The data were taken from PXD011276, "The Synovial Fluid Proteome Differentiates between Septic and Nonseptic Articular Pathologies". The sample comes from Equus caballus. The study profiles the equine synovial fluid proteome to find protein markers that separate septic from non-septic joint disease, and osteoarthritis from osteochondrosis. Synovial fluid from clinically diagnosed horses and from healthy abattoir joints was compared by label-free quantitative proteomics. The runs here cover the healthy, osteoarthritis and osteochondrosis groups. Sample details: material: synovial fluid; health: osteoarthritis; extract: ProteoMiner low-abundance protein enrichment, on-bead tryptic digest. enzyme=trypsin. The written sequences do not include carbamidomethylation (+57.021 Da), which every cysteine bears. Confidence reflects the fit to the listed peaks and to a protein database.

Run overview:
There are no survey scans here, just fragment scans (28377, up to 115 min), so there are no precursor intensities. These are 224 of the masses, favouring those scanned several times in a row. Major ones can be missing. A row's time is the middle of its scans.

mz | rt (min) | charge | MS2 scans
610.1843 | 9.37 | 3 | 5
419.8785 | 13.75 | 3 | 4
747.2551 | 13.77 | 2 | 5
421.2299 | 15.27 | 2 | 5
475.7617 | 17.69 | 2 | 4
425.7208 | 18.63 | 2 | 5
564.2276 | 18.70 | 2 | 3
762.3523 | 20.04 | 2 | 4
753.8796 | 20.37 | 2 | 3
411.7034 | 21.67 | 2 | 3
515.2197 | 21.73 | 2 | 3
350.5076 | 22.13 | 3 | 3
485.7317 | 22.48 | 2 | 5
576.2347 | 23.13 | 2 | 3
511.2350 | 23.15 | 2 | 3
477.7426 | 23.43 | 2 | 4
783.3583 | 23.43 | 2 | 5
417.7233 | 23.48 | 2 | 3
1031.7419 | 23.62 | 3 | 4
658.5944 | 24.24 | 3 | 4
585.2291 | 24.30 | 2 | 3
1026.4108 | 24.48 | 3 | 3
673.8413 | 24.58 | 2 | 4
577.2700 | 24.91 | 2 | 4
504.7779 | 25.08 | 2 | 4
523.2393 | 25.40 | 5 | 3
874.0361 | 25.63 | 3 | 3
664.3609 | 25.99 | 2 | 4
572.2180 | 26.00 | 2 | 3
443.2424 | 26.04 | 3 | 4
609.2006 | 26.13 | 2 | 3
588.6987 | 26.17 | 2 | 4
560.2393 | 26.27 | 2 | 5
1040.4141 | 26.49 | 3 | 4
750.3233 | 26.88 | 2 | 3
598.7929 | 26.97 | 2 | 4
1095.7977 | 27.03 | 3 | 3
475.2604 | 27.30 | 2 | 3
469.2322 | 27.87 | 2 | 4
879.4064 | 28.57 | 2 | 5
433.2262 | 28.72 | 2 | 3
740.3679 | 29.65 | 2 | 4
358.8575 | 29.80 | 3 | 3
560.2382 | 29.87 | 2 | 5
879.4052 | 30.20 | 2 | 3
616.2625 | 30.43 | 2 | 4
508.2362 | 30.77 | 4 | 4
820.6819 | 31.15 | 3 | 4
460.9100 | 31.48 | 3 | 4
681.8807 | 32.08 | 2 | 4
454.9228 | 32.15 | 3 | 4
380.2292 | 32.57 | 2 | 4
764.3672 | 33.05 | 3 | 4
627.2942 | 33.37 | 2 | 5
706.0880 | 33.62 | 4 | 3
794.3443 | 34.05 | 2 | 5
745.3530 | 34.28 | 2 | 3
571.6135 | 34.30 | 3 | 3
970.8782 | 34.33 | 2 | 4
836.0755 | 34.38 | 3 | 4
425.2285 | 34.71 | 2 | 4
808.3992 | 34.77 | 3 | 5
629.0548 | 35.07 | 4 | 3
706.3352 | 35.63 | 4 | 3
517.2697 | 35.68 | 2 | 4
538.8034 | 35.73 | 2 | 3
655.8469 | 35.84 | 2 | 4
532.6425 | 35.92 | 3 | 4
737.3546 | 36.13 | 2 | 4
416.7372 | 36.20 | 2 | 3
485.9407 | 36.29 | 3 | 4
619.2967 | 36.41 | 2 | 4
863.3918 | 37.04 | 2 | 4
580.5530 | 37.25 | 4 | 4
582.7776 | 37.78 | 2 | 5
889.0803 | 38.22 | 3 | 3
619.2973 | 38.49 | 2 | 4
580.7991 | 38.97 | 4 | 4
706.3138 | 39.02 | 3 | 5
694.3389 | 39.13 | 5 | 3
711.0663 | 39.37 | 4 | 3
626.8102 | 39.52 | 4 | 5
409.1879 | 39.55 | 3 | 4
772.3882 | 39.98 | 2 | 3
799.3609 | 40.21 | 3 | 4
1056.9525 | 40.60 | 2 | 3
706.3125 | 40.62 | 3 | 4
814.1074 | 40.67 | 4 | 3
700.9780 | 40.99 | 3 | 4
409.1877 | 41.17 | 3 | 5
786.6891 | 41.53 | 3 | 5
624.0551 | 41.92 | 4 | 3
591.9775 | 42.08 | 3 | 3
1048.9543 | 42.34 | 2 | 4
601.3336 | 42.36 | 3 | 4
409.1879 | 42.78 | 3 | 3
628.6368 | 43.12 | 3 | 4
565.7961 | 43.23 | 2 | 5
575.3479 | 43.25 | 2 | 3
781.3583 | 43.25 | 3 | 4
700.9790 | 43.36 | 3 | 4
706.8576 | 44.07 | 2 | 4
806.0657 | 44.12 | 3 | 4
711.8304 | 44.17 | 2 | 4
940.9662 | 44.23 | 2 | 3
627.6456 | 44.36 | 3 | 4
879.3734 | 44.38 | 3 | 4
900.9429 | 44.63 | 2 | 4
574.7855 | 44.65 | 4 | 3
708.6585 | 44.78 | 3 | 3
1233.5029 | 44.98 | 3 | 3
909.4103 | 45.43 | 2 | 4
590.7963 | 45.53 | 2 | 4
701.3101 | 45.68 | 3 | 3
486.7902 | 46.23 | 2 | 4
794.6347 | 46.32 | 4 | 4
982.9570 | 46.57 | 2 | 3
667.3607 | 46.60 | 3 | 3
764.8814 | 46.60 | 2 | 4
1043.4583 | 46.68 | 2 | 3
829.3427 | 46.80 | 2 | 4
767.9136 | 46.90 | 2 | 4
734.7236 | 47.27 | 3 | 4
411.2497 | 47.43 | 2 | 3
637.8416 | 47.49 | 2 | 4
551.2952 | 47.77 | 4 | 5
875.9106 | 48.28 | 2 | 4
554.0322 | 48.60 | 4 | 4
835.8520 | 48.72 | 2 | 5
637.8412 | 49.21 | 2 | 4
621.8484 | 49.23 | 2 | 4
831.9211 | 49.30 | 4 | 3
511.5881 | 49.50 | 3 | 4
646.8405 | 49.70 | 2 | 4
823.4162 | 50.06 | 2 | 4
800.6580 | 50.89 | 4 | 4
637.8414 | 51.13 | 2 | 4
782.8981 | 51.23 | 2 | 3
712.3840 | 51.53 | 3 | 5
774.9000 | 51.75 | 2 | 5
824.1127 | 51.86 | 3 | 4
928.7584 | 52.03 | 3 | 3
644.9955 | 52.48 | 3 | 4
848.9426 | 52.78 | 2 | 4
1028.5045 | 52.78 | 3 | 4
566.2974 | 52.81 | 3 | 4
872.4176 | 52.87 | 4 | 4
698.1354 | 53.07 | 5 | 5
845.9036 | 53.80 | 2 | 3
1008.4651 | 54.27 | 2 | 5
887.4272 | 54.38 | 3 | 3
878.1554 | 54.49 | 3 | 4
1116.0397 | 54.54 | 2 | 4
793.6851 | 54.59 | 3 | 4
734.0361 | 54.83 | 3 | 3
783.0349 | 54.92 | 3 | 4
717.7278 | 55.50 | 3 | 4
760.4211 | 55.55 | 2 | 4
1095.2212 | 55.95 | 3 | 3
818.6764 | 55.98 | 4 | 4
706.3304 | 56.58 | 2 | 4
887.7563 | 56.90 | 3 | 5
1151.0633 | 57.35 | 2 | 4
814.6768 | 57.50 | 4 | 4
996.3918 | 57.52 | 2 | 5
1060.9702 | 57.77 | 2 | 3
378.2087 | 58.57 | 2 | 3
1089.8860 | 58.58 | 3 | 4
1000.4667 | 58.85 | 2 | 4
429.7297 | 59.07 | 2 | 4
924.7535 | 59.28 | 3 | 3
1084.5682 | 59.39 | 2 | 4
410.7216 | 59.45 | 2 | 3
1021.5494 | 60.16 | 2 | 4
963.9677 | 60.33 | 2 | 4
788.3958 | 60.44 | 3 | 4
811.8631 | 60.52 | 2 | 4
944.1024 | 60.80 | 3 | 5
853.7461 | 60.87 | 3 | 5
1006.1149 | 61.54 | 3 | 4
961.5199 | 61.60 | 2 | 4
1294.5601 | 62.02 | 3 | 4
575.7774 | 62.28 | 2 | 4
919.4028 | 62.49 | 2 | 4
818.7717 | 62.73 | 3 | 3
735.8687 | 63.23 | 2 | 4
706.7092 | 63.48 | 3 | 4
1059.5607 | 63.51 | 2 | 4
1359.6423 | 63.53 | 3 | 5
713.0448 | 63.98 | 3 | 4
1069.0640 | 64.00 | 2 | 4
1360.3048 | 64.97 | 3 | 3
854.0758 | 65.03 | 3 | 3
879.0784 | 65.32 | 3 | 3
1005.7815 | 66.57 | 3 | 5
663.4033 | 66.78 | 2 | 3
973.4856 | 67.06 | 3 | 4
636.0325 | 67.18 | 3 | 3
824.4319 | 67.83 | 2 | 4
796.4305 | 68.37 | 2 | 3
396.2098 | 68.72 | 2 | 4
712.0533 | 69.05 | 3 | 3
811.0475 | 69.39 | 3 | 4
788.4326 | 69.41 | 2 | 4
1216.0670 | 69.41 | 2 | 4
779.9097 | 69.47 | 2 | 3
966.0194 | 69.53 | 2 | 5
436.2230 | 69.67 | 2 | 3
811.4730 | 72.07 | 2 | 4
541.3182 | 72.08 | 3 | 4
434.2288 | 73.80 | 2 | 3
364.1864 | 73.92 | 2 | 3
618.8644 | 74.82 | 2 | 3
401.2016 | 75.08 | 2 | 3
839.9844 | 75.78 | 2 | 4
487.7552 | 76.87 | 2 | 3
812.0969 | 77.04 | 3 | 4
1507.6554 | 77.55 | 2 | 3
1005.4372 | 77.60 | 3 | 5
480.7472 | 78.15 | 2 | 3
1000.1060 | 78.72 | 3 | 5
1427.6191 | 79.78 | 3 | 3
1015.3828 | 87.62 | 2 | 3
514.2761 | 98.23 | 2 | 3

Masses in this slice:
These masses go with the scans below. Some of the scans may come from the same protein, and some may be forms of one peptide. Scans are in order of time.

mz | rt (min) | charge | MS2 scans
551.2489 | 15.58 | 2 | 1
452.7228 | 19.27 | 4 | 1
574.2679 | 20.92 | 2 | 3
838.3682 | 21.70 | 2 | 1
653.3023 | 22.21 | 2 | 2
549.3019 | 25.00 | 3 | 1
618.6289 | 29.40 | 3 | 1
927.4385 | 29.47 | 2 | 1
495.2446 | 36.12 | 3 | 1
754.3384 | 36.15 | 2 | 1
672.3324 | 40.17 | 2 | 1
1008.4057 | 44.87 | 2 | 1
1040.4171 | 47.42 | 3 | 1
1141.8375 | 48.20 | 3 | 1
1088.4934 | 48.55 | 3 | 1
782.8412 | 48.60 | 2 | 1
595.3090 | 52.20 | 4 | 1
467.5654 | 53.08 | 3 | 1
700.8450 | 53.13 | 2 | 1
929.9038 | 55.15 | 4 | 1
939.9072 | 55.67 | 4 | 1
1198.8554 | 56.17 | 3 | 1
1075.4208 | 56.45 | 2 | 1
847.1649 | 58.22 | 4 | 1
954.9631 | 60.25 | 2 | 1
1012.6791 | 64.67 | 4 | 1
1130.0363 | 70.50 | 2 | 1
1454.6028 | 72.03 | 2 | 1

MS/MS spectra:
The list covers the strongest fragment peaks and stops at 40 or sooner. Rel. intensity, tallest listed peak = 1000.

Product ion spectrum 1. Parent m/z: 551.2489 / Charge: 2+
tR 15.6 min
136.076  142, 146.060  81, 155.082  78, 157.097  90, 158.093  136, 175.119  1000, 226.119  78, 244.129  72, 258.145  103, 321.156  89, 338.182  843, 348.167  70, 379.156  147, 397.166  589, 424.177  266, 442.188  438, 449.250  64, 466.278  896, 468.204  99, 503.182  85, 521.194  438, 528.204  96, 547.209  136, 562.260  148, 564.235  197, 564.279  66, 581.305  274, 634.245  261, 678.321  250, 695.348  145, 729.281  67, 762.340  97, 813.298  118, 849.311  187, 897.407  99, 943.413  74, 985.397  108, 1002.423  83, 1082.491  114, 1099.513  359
Assigned peaks: immonium Y 136.076, GP internal 155.082, b2 157.097, y1-NH3 158.093, y1 175.119, DK internal 244.129, y2-NH3 321.156, y2 338.182, y3-NH3 449.250, y3 466.278, b5-H2O 503.182, b5 521.194, y4-NH3 564.279, y4 581.305, y5-NH3 678.321, y5 695.348, y8-NH3 985.397, y8 1002.423
Peptide: VGPENDKYR plus an aluminium ion in place of three protons (+23.958 Da), site not determined, probability 0.90
Protein: Fibrinogen gamma chain (FGG, F6W2Y1)

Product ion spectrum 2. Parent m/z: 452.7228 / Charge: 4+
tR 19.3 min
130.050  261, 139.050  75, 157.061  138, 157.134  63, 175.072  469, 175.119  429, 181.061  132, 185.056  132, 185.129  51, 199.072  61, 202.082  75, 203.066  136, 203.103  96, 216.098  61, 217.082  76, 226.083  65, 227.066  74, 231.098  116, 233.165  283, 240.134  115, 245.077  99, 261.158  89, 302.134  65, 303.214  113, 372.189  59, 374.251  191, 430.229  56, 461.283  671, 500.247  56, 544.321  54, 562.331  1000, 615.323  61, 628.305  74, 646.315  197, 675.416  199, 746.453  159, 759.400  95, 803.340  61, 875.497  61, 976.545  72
Assigned peaks: AL-CO internal 157.134, a2 175.072, y1 175.119, b2-H2O 185.056, AL internal 185.129, b2 203.066, TE-CO internal 203.103, SQ internal 216.098, DE-CO internal 217.082, DE-H2O internal 227.066, TE internal 231.098, DE internal 245.077, TEA internal 302.134, y2 303.214, y3 374.251, KTEA internal 430.229, y4 461.283, y5-H2O 544.321, y5 562.331, y6 675.416, y7 746.453, y8 875.497, y9 976.545
Peptide: DSQDEEKTEALTSAKR, probability 0.99
Protein: Gelsolin (GSN, Q28372)

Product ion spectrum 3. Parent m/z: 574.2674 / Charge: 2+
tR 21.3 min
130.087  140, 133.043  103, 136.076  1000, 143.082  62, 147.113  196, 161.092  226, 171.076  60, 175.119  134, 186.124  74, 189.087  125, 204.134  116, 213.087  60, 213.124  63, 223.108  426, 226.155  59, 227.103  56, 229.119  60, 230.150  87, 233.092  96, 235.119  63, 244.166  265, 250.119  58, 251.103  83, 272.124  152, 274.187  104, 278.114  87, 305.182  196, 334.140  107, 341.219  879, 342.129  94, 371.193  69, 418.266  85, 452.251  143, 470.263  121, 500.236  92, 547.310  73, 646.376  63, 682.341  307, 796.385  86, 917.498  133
Assigned peaks: y1-NH3 130.087, immonium Y 136.076, y1 147.113, a2 161.092, b2-H2O 171.076, b2 189.087, PD internal 213.087, SY-CO internal 223.108, y2-H2O 226.155, EP internal 227.103, SY-H2O internal 233.092, y2 244.166, YN-CO internal 250.119, SY internal 251.103, YN internal 278.114, b3-H2O 334.140, y3 341.219, PDE internal 342.129, y4-H2O 452.251, y4 470.263, y6 682.341, y7 796.385
Peptide: TSYNPDEPPK, probability 0.99
Protein: Fibrinogen gamma chain (FGG, F6W2Y1)
Likely co-fragmented peptide: TKDGVVEITGK [z=2] - y2 204.134, b2 230.150, y3 305.182, y4 418.266, y5 547.310, y6 646.376, y9 917.498

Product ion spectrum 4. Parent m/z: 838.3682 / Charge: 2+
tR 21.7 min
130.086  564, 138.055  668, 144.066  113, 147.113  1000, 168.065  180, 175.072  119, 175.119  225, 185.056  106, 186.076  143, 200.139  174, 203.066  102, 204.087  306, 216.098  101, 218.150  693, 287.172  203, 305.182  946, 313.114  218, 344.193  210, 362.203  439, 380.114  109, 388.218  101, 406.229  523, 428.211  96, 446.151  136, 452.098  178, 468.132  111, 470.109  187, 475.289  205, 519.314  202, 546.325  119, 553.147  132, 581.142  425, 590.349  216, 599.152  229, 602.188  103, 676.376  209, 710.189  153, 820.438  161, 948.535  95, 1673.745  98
Assigned peaks: y1-NH3 130.086, y1 147.113, a2 175.072, b2-H2O 185.056, y2-H2O 200.139, b2 203.066, SQ internal 216.098, y2 218.150, y3-H2O 287.172, y3 305.182, b3-H2O 313.114, y4-H2O 388.218, y4 406.229, b4-H2O 452.098, b4 470.109, y5 519.314, b5-H2O 581.142, y6 590.349, b5 599.152, b6-H2O 710.189, y8 820.438, y9 948.535
Peptide: DSQDEEKTEALTSAK, carrying an aluminium ion in place of three protons (+23.958 Da) at an undetermined site, probability 0.90
Protein: Gelsolin (GSN, Q28372)

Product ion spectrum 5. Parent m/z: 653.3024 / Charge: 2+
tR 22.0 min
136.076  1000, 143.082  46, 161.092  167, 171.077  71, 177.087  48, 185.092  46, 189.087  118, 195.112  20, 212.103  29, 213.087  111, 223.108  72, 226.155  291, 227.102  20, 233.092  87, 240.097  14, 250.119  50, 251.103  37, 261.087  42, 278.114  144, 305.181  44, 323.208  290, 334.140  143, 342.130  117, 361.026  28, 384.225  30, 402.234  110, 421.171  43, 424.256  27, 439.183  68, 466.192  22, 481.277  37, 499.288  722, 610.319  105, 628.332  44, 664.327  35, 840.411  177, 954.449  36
Compared with scan 3, the neutral mass is about 158.07 Da heavier. Shared peaks include that scan's b2. Moved by the same mass: that scan's y1 to 305.181 (y3 here), y2 to 402.234 (y4 here), y3 to 499.288 (y5 here), y4 to 628.332 (y6 here), y6 to 840.411 (y8 here).
Assigned peaks: immonium Y 136.076, a2 161.092, b2-H2O 171.077, y2 177.087, PD-CO internal 185.092, b2 189.087, PP internal 195.112, NP internal 212.103, PD internal 213.087, SY-CO internal 223.108, PK internal 226.155, EP internal 227.102, SY-H2O internal 233.092, YN-CO internal 250.119, SY internal 251.103, YN internal 278.114, y3 305.181, PPK internal 323.208, b3-H2O 334.140, PDE internal 342.130, y4-H2O 384.225, y4 402.234, PPKT internal 424.256, PDEP internal 439.183, b4 466.192, y5-H2O 481.277, y5 499.288, y6-H2O 610.319, y6 628.332, PDEPPK internal 664.327, y8 840.411, y9 954.449
Peptide: TSYNPDEPPKTG, probability 0.99
Protein: Fibrinogen gamma chain (FGG, F6W2Y1)

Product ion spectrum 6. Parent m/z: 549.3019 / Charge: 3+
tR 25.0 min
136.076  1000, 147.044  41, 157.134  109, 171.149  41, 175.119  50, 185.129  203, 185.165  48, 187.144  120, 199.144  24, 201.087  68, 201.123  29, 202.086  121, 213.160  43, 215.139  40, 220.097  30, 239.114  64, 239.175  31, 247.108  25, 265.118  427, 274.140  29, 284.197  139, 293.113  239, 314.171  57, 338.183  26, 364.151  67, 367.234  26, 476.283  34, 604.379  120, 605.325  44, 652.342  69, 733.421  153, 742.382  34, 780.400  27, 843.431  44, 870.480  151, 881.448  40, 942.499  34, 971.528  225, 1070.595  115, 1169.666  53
Assigned peaks: -
Peptide: no reliable match

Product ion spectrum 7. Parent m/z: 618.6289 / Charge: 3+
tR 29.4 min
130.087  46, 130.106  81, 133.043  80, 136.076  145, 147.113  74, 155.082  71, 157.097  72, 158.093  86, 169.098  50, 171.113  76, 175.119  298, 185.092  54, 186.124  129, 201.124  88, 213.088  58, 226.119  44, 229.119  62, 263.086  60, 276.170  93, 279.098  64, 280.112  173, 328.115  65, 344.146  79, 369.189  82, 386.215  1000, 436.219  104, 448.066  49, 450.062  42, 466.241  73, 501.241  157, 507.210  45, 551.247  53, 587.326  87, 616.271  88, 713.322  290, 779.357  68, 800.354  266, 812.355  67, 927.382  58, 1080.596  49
Assigned peaks: immonium Y 136.076, SP-CO internal 157.097, y1-NH3 158.093, y1 175.119, SP internal 185.092, GK internal 186.124, DL-CO internal 201.124, PD internal 213.088, DL internal 229.119, FK internal 276.170, YD internal 279.098, PDD internal 328.115, DLD internal 344.146, y3-NH3 369.189, y3 386.215, b4 436.219, y4 501.241, YDLD internal 507.210, b5 551.247, y5 616.271, y6 713.322, b7 779.357, y7 800.354
Peptide: SGKYDLDFKSPDDPNR, probability 0.99
Protein: phosphopyruvate hydratase (ENO1, A0A3Q2IEM4)

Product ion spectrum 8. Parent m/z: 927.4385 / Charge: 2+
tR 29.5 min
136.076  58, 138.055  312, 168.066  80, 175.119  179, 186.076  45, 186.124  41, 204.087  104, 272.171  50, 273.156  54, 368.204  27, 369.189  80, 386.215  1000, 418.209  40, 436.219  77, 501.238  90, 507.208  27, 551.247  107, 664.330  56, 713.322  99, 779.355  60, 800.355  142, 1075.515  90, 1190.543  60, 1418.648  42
The same neutral mass as scan 7, at another charge and at about the same time. Recurring here: scan 7's b4, b5, b7, y1, y3, y4, y6 and y7.
Assigned peaks: immonium Y 136.076, y1 175.119, GK internal 186.124, b3 273.156, y3-H2O 368.204, y3-NH3 369.189, y3 386.215, b4-H2O 418.209, b4 436.219, y4 501.238, YDLD internal 507.208, b5 551.247, b6 664.330, y6 713.322, b7 779.355, y7 800.355, y9 1075.515, y10 1190.543, y12 1418.648
Peptide: SGKYDLDFKSPDDPNR, probability 0.99
Protein: phosphopyruvate hydratase (ENO1, A0A3Q2IEM4)

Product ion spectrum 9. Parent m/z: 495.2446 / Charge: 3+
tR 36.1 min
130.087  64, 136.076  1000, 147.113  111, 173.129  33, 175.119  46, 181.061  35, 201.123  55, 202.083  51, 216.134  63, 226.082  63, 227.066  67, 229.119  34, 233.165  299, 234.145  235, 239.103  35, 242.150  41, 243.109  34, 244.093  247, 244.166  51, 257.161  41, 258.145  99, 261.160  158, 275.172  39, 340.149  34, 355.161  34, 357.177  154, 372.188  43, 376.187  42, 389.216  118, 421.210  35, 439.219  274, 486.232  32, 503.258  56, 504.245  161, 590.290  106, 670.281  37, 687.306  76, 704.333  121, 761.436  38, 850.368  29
Assigned peaks: y1-NH3 130.087, immonium Y 136.076, y1 147.113, DI-CO internal 201.123, NS internal 202.083, DI internal 229.119, a2 233.165, LQ internal 242.150, NQ internal 243.109, QD internal 244.093, y2-H2O 257.161, y2-NH3 258.145, b2 261.160, y2 275.172, LQD internal 357.177, b3-NH3 372.188, b3 389.216, b4-H2O 486.232, y4 503.258, b4 504.245, y5 590.290, y6-NH3 687.306, y6 704.333, y7-NH3 850.368
Peptide: FLQDIYNSNNQK, probability 0.99
Protein: Fibrinogen gamma chain (FGG, F6W2Y1)

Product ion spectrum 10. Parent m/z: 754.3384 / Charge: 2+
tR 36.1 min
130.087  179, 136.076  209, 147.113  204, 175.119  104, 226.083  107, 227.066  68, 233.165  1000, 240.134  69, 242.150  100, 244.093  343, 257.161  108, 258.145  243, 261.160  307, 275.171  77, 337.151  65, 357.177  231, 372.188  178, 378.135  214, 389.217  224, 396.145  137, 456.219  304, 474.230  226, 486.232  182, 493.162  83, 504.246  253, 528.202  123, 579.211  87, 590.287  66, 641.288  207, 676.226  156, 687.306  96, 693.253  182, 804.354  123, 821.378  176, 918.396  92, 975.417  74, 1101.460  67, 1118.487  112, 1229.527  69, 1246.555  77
Relative to scan 9, this peptide measures about 23.95 Da heavier. Recurring here: scan 9's b2, b3, y1, y2 and y5. Shifted by that mass: that scan's b4 to 528.202.
Assigned peaks: y1-NH3 130.087, immonium Y 136.076, y1 147.113, a2 233.165, LQ internal 242.150, y2-H2O 257.161, y2-NH3 258.145, b2 261.160, y2 275.171, b3-NH3 372.188, b3 389.217, y4-NH3 486.232, b4 528.202, y5 590.287, b5 641.288, y6-NH3 687.306, b6 804.354, b7 918.396, b9-H2O 1101.460, y10-H2O 1229.527
Peptide: FLQDIYNSNNQK and an aluminium ion in place of three protons (+23.958 Da), position not fixed by the fragments, probability 0.90
Protein: Fibrinogen gamma chain (FGG, F6W2Y1)

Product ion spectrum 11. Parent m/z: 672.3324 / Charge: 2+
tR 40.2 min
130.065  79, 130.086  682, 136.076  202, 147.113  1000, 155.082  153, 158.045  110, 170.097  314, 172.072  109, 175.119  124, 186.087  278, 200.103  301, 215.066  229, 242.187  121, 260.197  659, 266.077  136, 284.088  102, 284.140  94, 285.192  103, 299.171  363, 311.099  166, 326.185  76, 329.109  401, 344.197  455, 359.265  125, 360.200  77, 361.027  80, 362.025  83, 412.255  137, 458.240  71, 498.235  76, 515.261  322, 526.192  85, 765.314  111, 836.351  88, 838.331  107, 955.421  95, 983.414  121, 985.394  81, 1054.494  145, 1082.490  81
Assigned peaks: y1-NH3 130.086, y1 147.113, b3 200.103, y2-H2O 242.187, y2 260.197, ALN internal 299.171, y3 359.265, b9 838.331, b10 985.394
Peptide: AGALNSNDAFVLK, carrying an aluminium ion in place of three protons (+23.958 Da) at an undetermined site, probability 0.40; else none of these, probability 0.60
Protein: Gelsolin (GSN, Q28372), if the peptide is right

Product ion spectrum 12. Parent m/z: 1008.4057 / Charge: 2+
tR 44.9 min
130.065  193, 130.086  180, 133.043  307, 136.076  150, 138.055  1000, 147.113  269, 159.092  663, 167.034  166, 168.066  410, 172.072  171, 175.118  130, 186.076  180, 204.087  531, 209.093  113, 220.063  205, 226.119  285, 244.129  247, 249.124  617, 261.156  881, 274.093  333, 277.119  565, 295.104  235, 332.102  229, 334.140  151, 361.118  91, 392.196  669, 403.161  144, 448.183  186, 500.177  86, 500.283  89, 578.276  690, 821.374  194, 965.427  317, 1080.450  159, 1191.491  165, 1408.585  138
Assigned peaks: y1-NH3 130.086, immonium C(cam) 133.043, y1 147.113, immonium W 159.092, GN internal 172.072, y2-NH3 244.129, a2 249.124, y2 261.156, b2 277.119, GNC internal 332.102, b3 334.140, CAE internal 361.118, y3 392.196, b4 448.183, y4 578.276, y6 821.374, y8 965.427, y9 1080.450, y10-NH3 1191.491, y12 1408.585
Peptide: FEGNCAEQDGSGWWMNK, probability 0.99
Protein: Fibrinogen gamma chain (FGG, F6W2Y1)

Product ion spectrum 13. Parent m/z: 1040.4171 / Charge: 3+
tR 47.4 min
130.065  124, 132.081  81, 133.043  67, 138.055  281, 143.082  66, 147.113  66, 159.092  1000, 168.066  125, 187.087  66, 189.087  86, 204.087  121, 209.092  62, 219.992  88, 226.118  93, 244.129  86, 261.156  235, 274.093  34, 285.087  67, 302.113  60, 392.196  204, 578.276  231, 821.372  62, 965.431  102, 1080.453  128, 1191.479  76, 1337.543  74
Relative to scan 12, this peptide measures about 1103.43 Da heavier. Recurring here: that scan's y1, y2, y3, y4, y6, y8 and y9.
Assigned peaks: immonium C(cam) 133.043, y1 147.113, immonium W 159.092, b2 189.087, y2-NH3 244.129, y2 261.156, WD internal 302.113, y3 392.196, y4 578.276, y6 821.372, y8 965.431, y9 1080.453, y10-NH3 1191.479
Peptide: STWDNDNDRFEGNCAEQDGSGWWMNK, probability 0.90
Protein: Fibrinogen gamma chain (FGG, F6W2Y1)

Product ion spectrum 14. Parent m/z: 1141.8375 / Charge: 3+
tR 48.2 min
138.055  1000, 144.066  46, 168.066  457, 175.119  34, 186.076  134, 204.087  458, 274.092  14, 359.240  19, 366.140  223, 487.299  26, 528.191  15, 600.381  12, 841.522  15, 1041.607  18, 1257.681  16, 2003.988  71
Assigned peaks: -
Peptide: unassigned

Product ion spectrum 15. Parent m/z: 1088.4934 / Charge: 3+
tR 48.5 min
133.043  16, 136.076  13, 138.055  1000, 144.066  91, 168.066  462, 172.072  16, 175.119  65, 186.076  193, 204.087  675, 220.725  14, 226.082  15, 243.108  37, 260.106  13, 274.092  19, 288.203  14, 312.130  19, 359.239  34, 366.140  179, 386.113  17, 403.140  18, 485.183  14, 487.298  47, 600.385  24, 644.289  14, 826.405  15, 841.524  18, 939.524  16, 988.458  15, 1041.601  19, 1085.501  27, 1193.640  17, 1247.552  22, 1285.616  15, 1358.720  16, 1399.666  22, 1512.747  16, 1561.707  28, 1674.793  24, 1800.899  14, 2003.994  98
Assigned peaks: HexNAc fragment oxonium 138.055, HexNAc fragment oxonium 144.066, HexNAc-2H2O oxonium 168.066, y1 175.119, HexNAc-H2O oxonium 186.076, HexNAc oxonium 204.087, NQ internal 243.108, y2 288.203, y3 359.239, HexHexNAc oxonium 366.140, y4 487.298, y5 600.385, y7 841.524, y9 1041.601, y12 1358.720, Y0 1800.899, Y1 2003.994
Peptide: AEN[Glycan:HexNAc4Hex4]QTSEAEQLIQAIR selected as M+2, probability 0.90
Protein: Fibrinogen gamma chain (FGG, F6W2Y1)

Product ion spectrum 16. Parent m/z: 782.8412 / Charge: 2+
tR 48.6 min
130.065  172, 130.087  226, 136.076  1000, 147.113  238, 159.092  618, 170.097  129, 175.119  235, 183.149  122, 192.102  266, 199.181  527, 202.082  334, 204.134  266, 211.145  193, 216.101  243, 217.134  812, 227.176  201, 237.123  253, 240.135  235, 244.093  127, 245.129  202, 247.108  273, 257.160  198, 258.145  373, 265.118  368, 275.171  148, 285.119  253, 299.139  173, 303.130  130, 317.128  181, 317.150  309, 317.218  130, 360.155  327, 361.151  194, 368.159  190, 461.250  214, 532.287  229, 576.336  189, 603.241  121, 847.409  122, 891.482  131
Assigned peaks: y1-NH3 130.087, y1 147.113, immonium W 159.092, a2 217.134, b2 245.129, y2-H2O 257.160, y2-NH3 258.145, y2 275.171, b3 360.155, y3 461.250, y4 532.287, b5 603.241, y6 847.409
Peptide: PFDQDDWEAWQK, probability 0.99
Protein: phosphopyruvate hydratase (ENO1, A0A3Q2IEM4)

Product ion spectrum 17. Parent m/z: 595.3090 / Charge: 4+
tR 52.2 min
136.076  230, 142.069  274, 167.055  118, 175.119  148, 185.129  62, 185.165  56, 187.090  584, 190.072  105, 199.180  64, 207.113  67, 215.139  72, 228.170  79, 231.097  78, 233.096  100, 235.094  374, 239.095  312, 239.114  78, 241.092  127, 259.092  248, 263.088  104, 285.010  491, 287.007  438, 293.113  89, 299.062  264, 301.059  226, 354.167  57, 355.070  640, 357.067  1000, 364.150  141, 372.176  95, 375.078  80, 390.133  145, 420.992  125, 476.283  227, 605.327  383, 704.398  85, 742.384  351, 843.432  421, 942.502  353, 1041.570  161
Assigned peaks: immonium Y 136.076, y1 175.119, a2 235.094, b2 263.088, EEI-H2O internal 354.167, YEA internal 364.150, EEI internal 372.176, MEE internal 390.133, y4 476.283, y5 605.327, y6 742.384, y7 843.432, y8 942.502, y9 1041.570
Peptide: MMEEIVKYEALVVTHESTIR, probability 0.90
Protein: Fibrinogen gamma chain (FGG, F6W2Y1)

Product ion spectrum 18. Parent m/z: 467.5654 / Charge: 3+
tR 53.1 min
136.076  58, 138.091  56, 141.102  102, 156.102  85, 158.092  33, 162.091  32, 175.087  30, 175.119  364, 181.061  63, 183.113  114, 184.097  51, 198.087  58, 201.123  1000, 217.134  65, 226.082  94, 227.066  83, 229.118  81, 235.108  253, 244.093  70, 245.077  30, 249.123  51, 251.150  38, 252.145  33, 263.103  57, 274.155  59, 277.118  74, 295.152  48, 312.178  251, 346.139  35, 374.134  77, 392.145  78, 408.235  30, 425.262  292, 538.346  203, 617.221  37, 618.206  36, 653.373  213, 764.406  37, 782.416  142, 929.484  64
Assigned peaks: y1-NH3 158.092, y1 175.119, a2 201.123, ED-H2O internal 227.066, b2 229.118, DF-CO internal 235.108, QD internal 244.093, ED internal 245.077, FE-CO internal 249.123, LH internal 251.150, DF internal 263.103, FE internal 277.118, y2-NH3 295.152, y2 312.178, DFE-H2O internal 374.134, DFE internal 392.145, y3-NH3 408.235, y3 425.262, y4 538.346, y5 653.373, y6-H2O 764.406, y6 782.416, y7 929.484
Peptide: DLQDFEDILHR, probability 0.99
Protein: Fibrinogen gamma chain (FGG, F6W2Y1)

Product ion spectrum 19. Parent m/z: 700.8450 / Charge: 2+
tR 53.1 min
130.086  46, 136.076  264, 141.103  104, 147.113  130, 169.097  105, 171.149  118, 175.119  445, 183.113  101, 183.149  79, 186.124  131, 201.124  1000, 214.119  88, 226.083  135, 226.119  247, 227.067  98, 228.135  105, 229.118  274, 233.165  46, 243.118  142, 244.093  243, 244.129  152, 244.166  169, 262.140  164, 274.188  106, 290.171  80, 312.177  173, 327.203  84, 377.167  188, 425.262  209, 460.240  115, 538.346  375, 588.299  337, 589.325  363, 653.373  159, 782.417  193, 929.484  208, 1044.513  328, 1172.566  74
The same neutral mass as scan 18, at another charge and at about the same time. The peaks in common include that scan's b2, y1, y2, y3, y4, y5, y6 and y7.
Assigned peaks: y1 175.119, a2 201.124, b2 229.118, QD internal 244.093, y2 312.177, y3 425.262, y4 538.346, y5 653.373, y6 782.417, y7 929.484, y8 1044.513, y9 1172.566
Peptide: DLQDFEDILHR, probability 0.99
Protein: Fibrinogen gamma chain (FGG, F6W2Y1)

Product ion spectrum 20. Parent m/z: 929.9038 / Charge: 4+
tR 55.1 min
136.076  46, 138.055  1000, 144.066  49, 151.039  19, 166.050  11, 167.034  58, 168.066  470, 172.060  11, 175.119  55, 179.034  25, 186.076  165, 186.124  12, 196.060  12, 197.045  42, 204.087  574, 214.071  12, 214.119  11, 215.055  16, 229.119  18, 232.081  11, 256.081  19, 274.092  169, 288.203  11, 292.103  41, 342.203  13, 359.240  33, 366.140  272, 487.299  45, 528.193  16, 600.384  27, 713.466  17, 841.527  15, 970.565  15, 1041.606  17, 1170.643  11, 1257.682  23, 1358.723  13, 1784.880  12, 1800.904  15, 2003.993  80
Assigned peaks: HexNAc fragment oxonium 138.055, HexNAc fragment oxonium 144.066, HexNAc-2H2O oxonium 168.066, y1 175.119, HexNAc-H2O oxonium 186.076, HexNAc oxonium 204.087, NeuAc-H2O oxonium 274.092, y2 288.203, NeuAc oxonium 292.103, y3 359.240, HexHexNAc oxonium 366.140, y4 487.299, Hex2HexNAc oxonium 528.193, y5 600.384, y6 713.466, y7 841.527, y8 970.565, y9 1041.606, y10 1170.643, y11 1257.682, y12 1358.723, Y0 1800.904, Y1 2003.993
Peptide: AEN[Glycan:HexNAc4Hex5NeuAc1]QTSEAEQLIQAIR selected as M+2, probability 0.90
Protein: Fibrinogen gamma chain (FGG, F6W2Y1)

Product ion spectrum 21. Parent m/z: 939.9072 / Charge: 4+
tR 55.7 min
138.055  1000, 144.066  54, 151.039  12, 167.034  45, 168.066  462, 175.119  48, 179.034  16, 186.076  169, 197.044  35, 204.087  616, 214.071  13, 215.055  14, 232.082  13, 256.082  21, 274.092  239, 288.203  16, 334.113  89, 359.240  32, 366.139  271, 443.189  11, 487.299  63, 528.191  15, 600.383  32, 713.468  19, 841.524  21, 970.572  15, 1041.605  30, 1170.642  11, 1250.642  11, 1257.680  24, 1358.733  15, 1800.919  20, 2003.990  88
Assigned peaks: HexNAc fragment oxonium 138.055, HexNAc fragment oxonium 144.066, HexNAc-2H2O oxonium 168.066, y1 175.119, HexNAc-H2O oxonium 186.076, HexNAc oxonium 204.087, y2 288.203, y3 359.240, HexHexNAc oxonium 366.139, b4 443.189, y4 487.299, Hex2HexNAc oxonium 528.191, y5 600.383, y6 713.468, y7 841.524, y8 970.572, y9 1041.605, y10 1170.642, y11 1257.680, y12 1358.733, Y0 1800.919, Y1 2003.990
Peptide: AENQTSEAEQLIQAIR with an N-glycan of about 1956 Da, composition not settled, probability 0.90
Protein: Fibrinogen gamma chain (FGG, F6W2Y1)

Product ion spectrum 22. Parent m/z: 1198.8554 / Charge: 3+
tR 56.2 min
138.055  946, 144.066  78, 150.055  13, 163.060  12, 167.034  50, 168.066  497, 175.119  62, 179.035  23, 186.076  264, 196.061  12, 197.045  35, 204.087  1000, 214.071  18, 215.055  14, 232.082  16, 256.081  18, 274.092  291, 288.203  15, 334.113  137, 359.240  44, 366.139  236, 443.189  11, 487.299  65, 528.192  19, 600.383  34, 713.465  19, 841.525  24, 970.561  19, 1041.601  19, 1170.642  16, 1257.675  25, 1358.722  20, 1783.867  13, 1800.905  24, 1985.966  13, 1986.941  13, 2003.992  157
Assigned peaks: HexNAc fragment oxonium 138.055, HexNAc fragment oxonium 144.066, HexNAc-2H2O oxonium 168.066, y1 175.119, HexNAc-H2O oxonium 186.076, HexNAc oxonium 204.087, y2 288.203, y3 359.240, HexHexNAc oxonium 366.139, b4 443.189, y4 487.299, Hex2HexNAc oxonium 528.192, y5 600.383, y6 713.465, y7 841.525, y8 970.561, y9 1041.601, y10 1170.642, y11 1257.675, y12 1358.722, Y0 1800.905, Y1 2003.992
Peptide: AENQTSEAEQLIQAIR with an N-glycan of about 1794 Da, composition not settled, probability 0.90
Protein: Fibrinogen gamma chain (FGG, F6W2Y1)

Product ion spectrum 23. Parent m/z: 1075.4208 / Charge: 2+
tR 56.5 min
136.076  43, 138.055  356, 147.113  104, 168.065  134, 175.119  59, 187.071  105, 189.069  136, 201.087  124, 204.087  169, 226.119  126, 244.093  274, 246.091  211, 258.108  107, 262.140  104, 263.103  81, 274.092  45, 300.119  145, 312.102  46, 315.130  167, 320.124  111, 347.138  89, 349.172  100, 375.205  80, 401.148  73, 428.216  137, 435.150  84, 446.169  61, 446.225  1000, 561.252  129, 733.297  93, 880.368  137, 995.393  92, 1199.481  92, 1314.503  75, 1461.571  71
Assigned peaks: y1 147.113, GE internal 187.071, b2 189.069, EA internal 201.087, GGE internal 244.093, b3 246.091, GEA internal 258.108, y2 262.140, FD internal 263.103, DPS internal 300.119, GGEA internal 315.130, FDG internal 320.124, y3 349.172, y4-H2O 428.216, DGFD internal 435.150, b5 446.169, y4 446.225, y5 561.252, y7 733.297, y8 880.368, y9 995.393, y11 1199.481, y12 1314.503, y13 1461.571
Peptide: MGGEAGDAFDGFDFGDDPSDK, probability 0.99
Protein: Fibrinogen gamma chain (FGG, F6W2Y1)

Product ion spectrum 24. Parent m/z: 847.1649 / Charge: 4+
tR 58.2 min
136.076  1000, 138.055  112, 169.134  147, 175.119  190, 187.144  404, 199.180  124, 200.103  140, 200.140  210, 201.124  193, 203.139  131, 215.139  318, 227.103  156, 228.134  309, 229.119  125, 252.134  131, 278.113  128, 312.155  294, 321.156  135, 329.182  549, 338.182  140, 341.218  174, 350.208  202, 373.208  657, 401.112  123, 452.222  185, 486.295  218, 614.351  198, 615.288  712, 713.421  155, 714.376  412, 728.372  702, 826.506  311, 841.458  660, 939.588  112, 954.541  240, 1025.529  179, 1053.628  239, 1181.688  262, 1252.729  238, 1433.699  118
Assigned peaks: immonium Y 136.076, y1 175.119, a2 201.124, b2 229.119, YN internal 278.113, PVD internal 312.155, y2-NH3 321.156, y2 338.182, y3 452.222, y4 615.288, b7 714.376, y5 728.372, y6 841.458, y7 954.541, b10 1025.529, y12 1433.699
Peptide: VEGSNKVPVDPATYGQFYGGDSYIILYNYR, probability 0.90
Protein: Gelsolin (GSN, Q28372)
Likely co-fragmented peptide: TLNLAQNLLVQLPEK [z=2] - b2 215.139, b3 329.182, y3 373.208, y4 486.295, y5 614.351, y6 713.421, y7 826.506, y8 939.588, y9 1053.628, y10 1181.688, y11 1252.729

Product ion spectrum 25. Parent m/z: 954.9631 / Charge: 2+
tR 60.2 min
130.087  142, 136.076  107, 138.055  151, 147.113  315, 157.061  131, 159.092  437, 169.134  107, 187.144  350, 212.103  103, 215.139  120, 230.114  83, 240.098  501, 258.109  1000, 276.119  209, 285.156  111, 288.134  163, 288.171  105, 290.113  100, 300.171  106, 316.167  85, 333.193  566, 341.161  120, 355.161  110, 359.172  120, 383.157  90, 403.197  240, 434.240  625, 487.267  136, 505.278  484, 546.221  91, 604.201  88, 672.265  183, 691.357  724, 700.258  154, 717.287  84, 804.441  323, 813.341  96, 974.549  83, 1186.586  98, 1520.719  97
Assigned peaks: y1-NH3 130.087, immonium Y 136.076, y1 147.113, b2-H2O 157.061, immonium W 159.092, TL-CO internal 187.144, TL internal 215.139, b3-H2O 258.109, b3 276.119, LNG internal 285.156, TW internal 288.134, IW internal 300.171, y2-NH3 316.167, y2 333.193, WAT-H2O internal 341.161, WAT internal 359.172, DN[Ammonia-loss]GI internal 383.157, y3 434.240, y4-H2O 487.267, y4 505.278, y5 691.357, y6 804.441, y8 974.549, y10 1186.586, y13 1520.719
Peptide: SSTLNGYDN[Ammonia-loss]GIIWATWK, probability 0.55; else SSTLN[Ammonia-loss]GYDNGIIWATWK, probability 0.15; else none of these, probability 0.30
Protein: Fibrinogen gamma chain (FGG, F6W2Y1), if the peptide is right

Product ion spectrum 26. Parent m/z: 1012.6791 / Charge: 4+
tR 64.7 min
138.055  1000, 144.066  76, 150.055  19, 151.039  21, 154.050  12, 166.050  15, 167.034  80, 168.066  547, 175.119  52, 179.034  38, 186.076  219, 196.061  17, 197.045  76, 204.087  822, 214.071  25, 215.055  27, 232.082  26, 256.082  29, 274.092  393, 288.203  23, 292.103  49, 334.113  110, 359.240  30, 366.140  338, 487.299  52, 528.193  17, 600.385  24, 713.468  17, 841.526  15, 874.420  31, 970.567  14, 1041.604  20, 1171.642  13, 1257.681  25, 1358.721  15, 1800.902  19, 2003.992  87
Assigned peaks: HexNAc fragment oxonium 138.055, HexNAc fragment oxonium 144.066, HexNAc-2H2O oxonium 168.066, y1 175.119, HexNAc-H2O oxonium 186.076, HexNAc oxonium 204.087, NeuAc-H2O oxonium 274.092, y2 288.203, NeuAc oxonium 292.103, y3 359.240, HexHexNAc oxonium 366.140, y4 487.299, Hex2HexNAc oxonium 528.193, y5 600.385, y6 713.468, y7 841.526, y8 970.567, y9 1041.604, y11 1257.681, y12 1358.721, Y0 1800.902, Y1 2003.992
Peptide: AEN[Glycan:HexNAc5Hex4NeuAc2]QTSEAEQLIQAIR selected as M+1, probability 0.90
Protein: Fibrinogen gamma chain (FGG, F6W2Y1)

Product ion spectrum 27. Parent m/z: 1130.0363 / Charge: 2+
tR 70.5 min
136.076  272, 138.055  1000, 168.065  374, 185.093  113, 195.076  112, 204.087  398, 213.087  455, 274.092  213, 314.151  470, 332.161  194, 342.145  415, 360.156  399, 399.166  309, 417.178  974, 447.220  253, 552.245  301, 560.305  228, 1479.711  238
Assigned peaks: immonium Y 136.076, a2 185.093, b2-H2O 195.076, b2 213.087, a3 332.161, b3-H2O 342.145, b3 360.156, b4-H2O 399.166, b4 417.178, y4 447.220, y5 560.305, y13 1479.711
Peptide: [Delta:H(2)C(2)]-EGFGYLSPTGTTEFWLGNEK, probability 0.40; else none of these, probability 0.60
Protein: Fibrinogen gamma chain (FGG, F6W2Y1), if the peptide is right

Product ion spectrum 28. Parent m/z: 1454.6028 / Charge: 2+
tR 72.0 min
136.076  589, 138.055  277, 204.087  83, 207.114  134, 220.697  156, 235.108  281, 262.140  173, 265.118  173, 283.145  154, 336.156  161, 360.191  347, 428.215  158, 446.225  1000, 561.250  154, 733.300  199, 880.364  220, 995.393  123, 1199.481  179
Against scan 23, this peptide measures about 758.36 Da heavier. Shared peaks include scan 23's y2, y4, y5, y7, y8, y9 and y11.
Assigned peaks: immonium Y 136.076, YA-CO internal 207.114, YA internal 235.108, y2 262.140, TY internal 265.118, TYA internal 336.156, b3-H2O 360.191, y4-H2O 428.215, y4 446.225, y5 561.250, y7 733.300, y8 880.364, y9 995.393, y11 1199.481
Peptide: LTYAYFMGGEAGDAFDGFDFGDDPSDK, probability 0.90
Protein: Fibrinogen gamma chain (FGG, F6W2Y1)

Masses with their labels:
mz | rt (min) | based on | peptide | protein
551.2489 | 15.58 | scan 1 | VGPENDKYR and an aluminium ion in place of three protons (+23.958 Da), position not fixed by the fragments | FGG
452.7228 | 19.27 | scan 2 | DSQDEEKTEALTSAKR | GSN
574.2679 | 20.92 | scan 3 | TSYNPDEPPK | FGG
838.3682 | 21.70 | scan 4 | DSQDEEKTEALTSAK + an aluminium ion in place of three protons (+23.958 Da) (site open) | GSN
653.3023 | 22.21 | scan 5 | TSYNPDEPPKTG | FGG
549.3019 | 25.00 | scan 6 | unlabelled | -
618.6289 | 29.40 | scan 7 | SGKYDLDFKSPDDPNR | ENO1
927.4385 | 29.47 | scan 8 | SGKYDLDFKSPDDPNR | ENO1
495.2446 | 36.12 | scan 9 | FLQDIYNSNNQK | FGG
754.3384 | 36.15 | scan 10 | FLQDIYNSNNQK, carrying an aluminium ion in place of three protons (+23.958 Da) at an undetermined site | FGG
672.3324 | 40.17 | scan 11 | AGALNSNDAFVLK + an aluminium ion in place of three protons (+23.958 Da) (site open) (only a guess) | GSN, if the peptide is right
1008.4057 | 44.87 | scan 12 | FEGNCAEQDGSGWWMNK | FGG
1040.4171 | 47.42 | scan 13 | STWDNDNDRFEGNCAEQDGSGWWMNK | FGG
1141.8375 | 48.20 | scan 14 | unlabelled | -
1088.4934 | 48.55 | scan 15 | AEN[Glycan:HexNAc4Hex4]QTSEAEQLIQAIR selected as M+2 | FGG
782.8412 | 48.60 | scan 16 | PFDQDDWEAWQK | ENO1
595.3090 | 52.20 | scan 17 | MMEEIVKYEALVVTHESTIR | FGG
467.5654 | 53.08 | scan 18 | DLQDFEDILHR | FGG
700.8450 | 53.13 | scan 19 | DLQDFEDILHR | FGG
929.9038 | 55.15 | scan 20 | AEN[Glycan:HexNAc4Hex5NeuAc1]QTSEAEQLIQAIR selected as M+2 | FGG
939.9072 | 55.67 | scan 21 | AENQTSEAEQLIQAIR carrying about 1956 Da of N-glycan of unsettled composition | FGG
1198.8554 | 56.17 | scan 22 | AENQTSEAEQLIQAIR with an N-glycan of about 1794 Da, composition not settled | FGG
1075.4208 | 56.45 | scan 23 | MGGEAGDAFDGFDFGDDPSDK | FGG
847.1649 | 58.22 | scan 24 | VEGSNKVPVDPATYGQFYGGDSYIILYNYR | GSN
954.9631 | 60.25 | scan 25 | SSTLNGYDN[Ammonia-loss]GIIWATWK (uncertain) | FGG, if the peptide is right
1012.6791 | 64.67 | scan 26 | AEN[Glycan:HexNAc5Hex4NeuAc2]QTSEAEQLIQAIR selected as M+1 | FGG
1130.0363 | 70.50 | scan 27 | [Delta:H(2)C(2)]-EGFGYLSPTGTTEFWLGNEK (only a guess) | FGG, if the peptide is right
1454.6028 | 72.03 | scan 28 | LTYAYFMGGEAGDAFDGFDFGDDPSDK | FGG

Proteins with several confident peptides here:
- Scans 1, 3, 5, 9, 10, 12, 13, 15, 17, 18, 19, 20, 21, 22, 23, 26 and 28: 11 peptides of Fibrinogen gamma chain (FGG, F6W2Y1). These scans cover residues 65-103, 115-146, 300-335 and 346-371 of its 444 residues. Scans 25 and 27 may belong here too.
- Scans 2, 4 and 24: 3 peptides of Gelsolin (GSN, Q28372). These scans cover residues 401-430 and 663-678 of its 731 residues. Scan 11 may belong here too.
- Scans 7, 8 and 16: 2 peptides of phosphopyruvate hydratase (ENO1, A0A3Q2IEM4). These scans cover residues 377-392 and 418-429 of its 557 residues.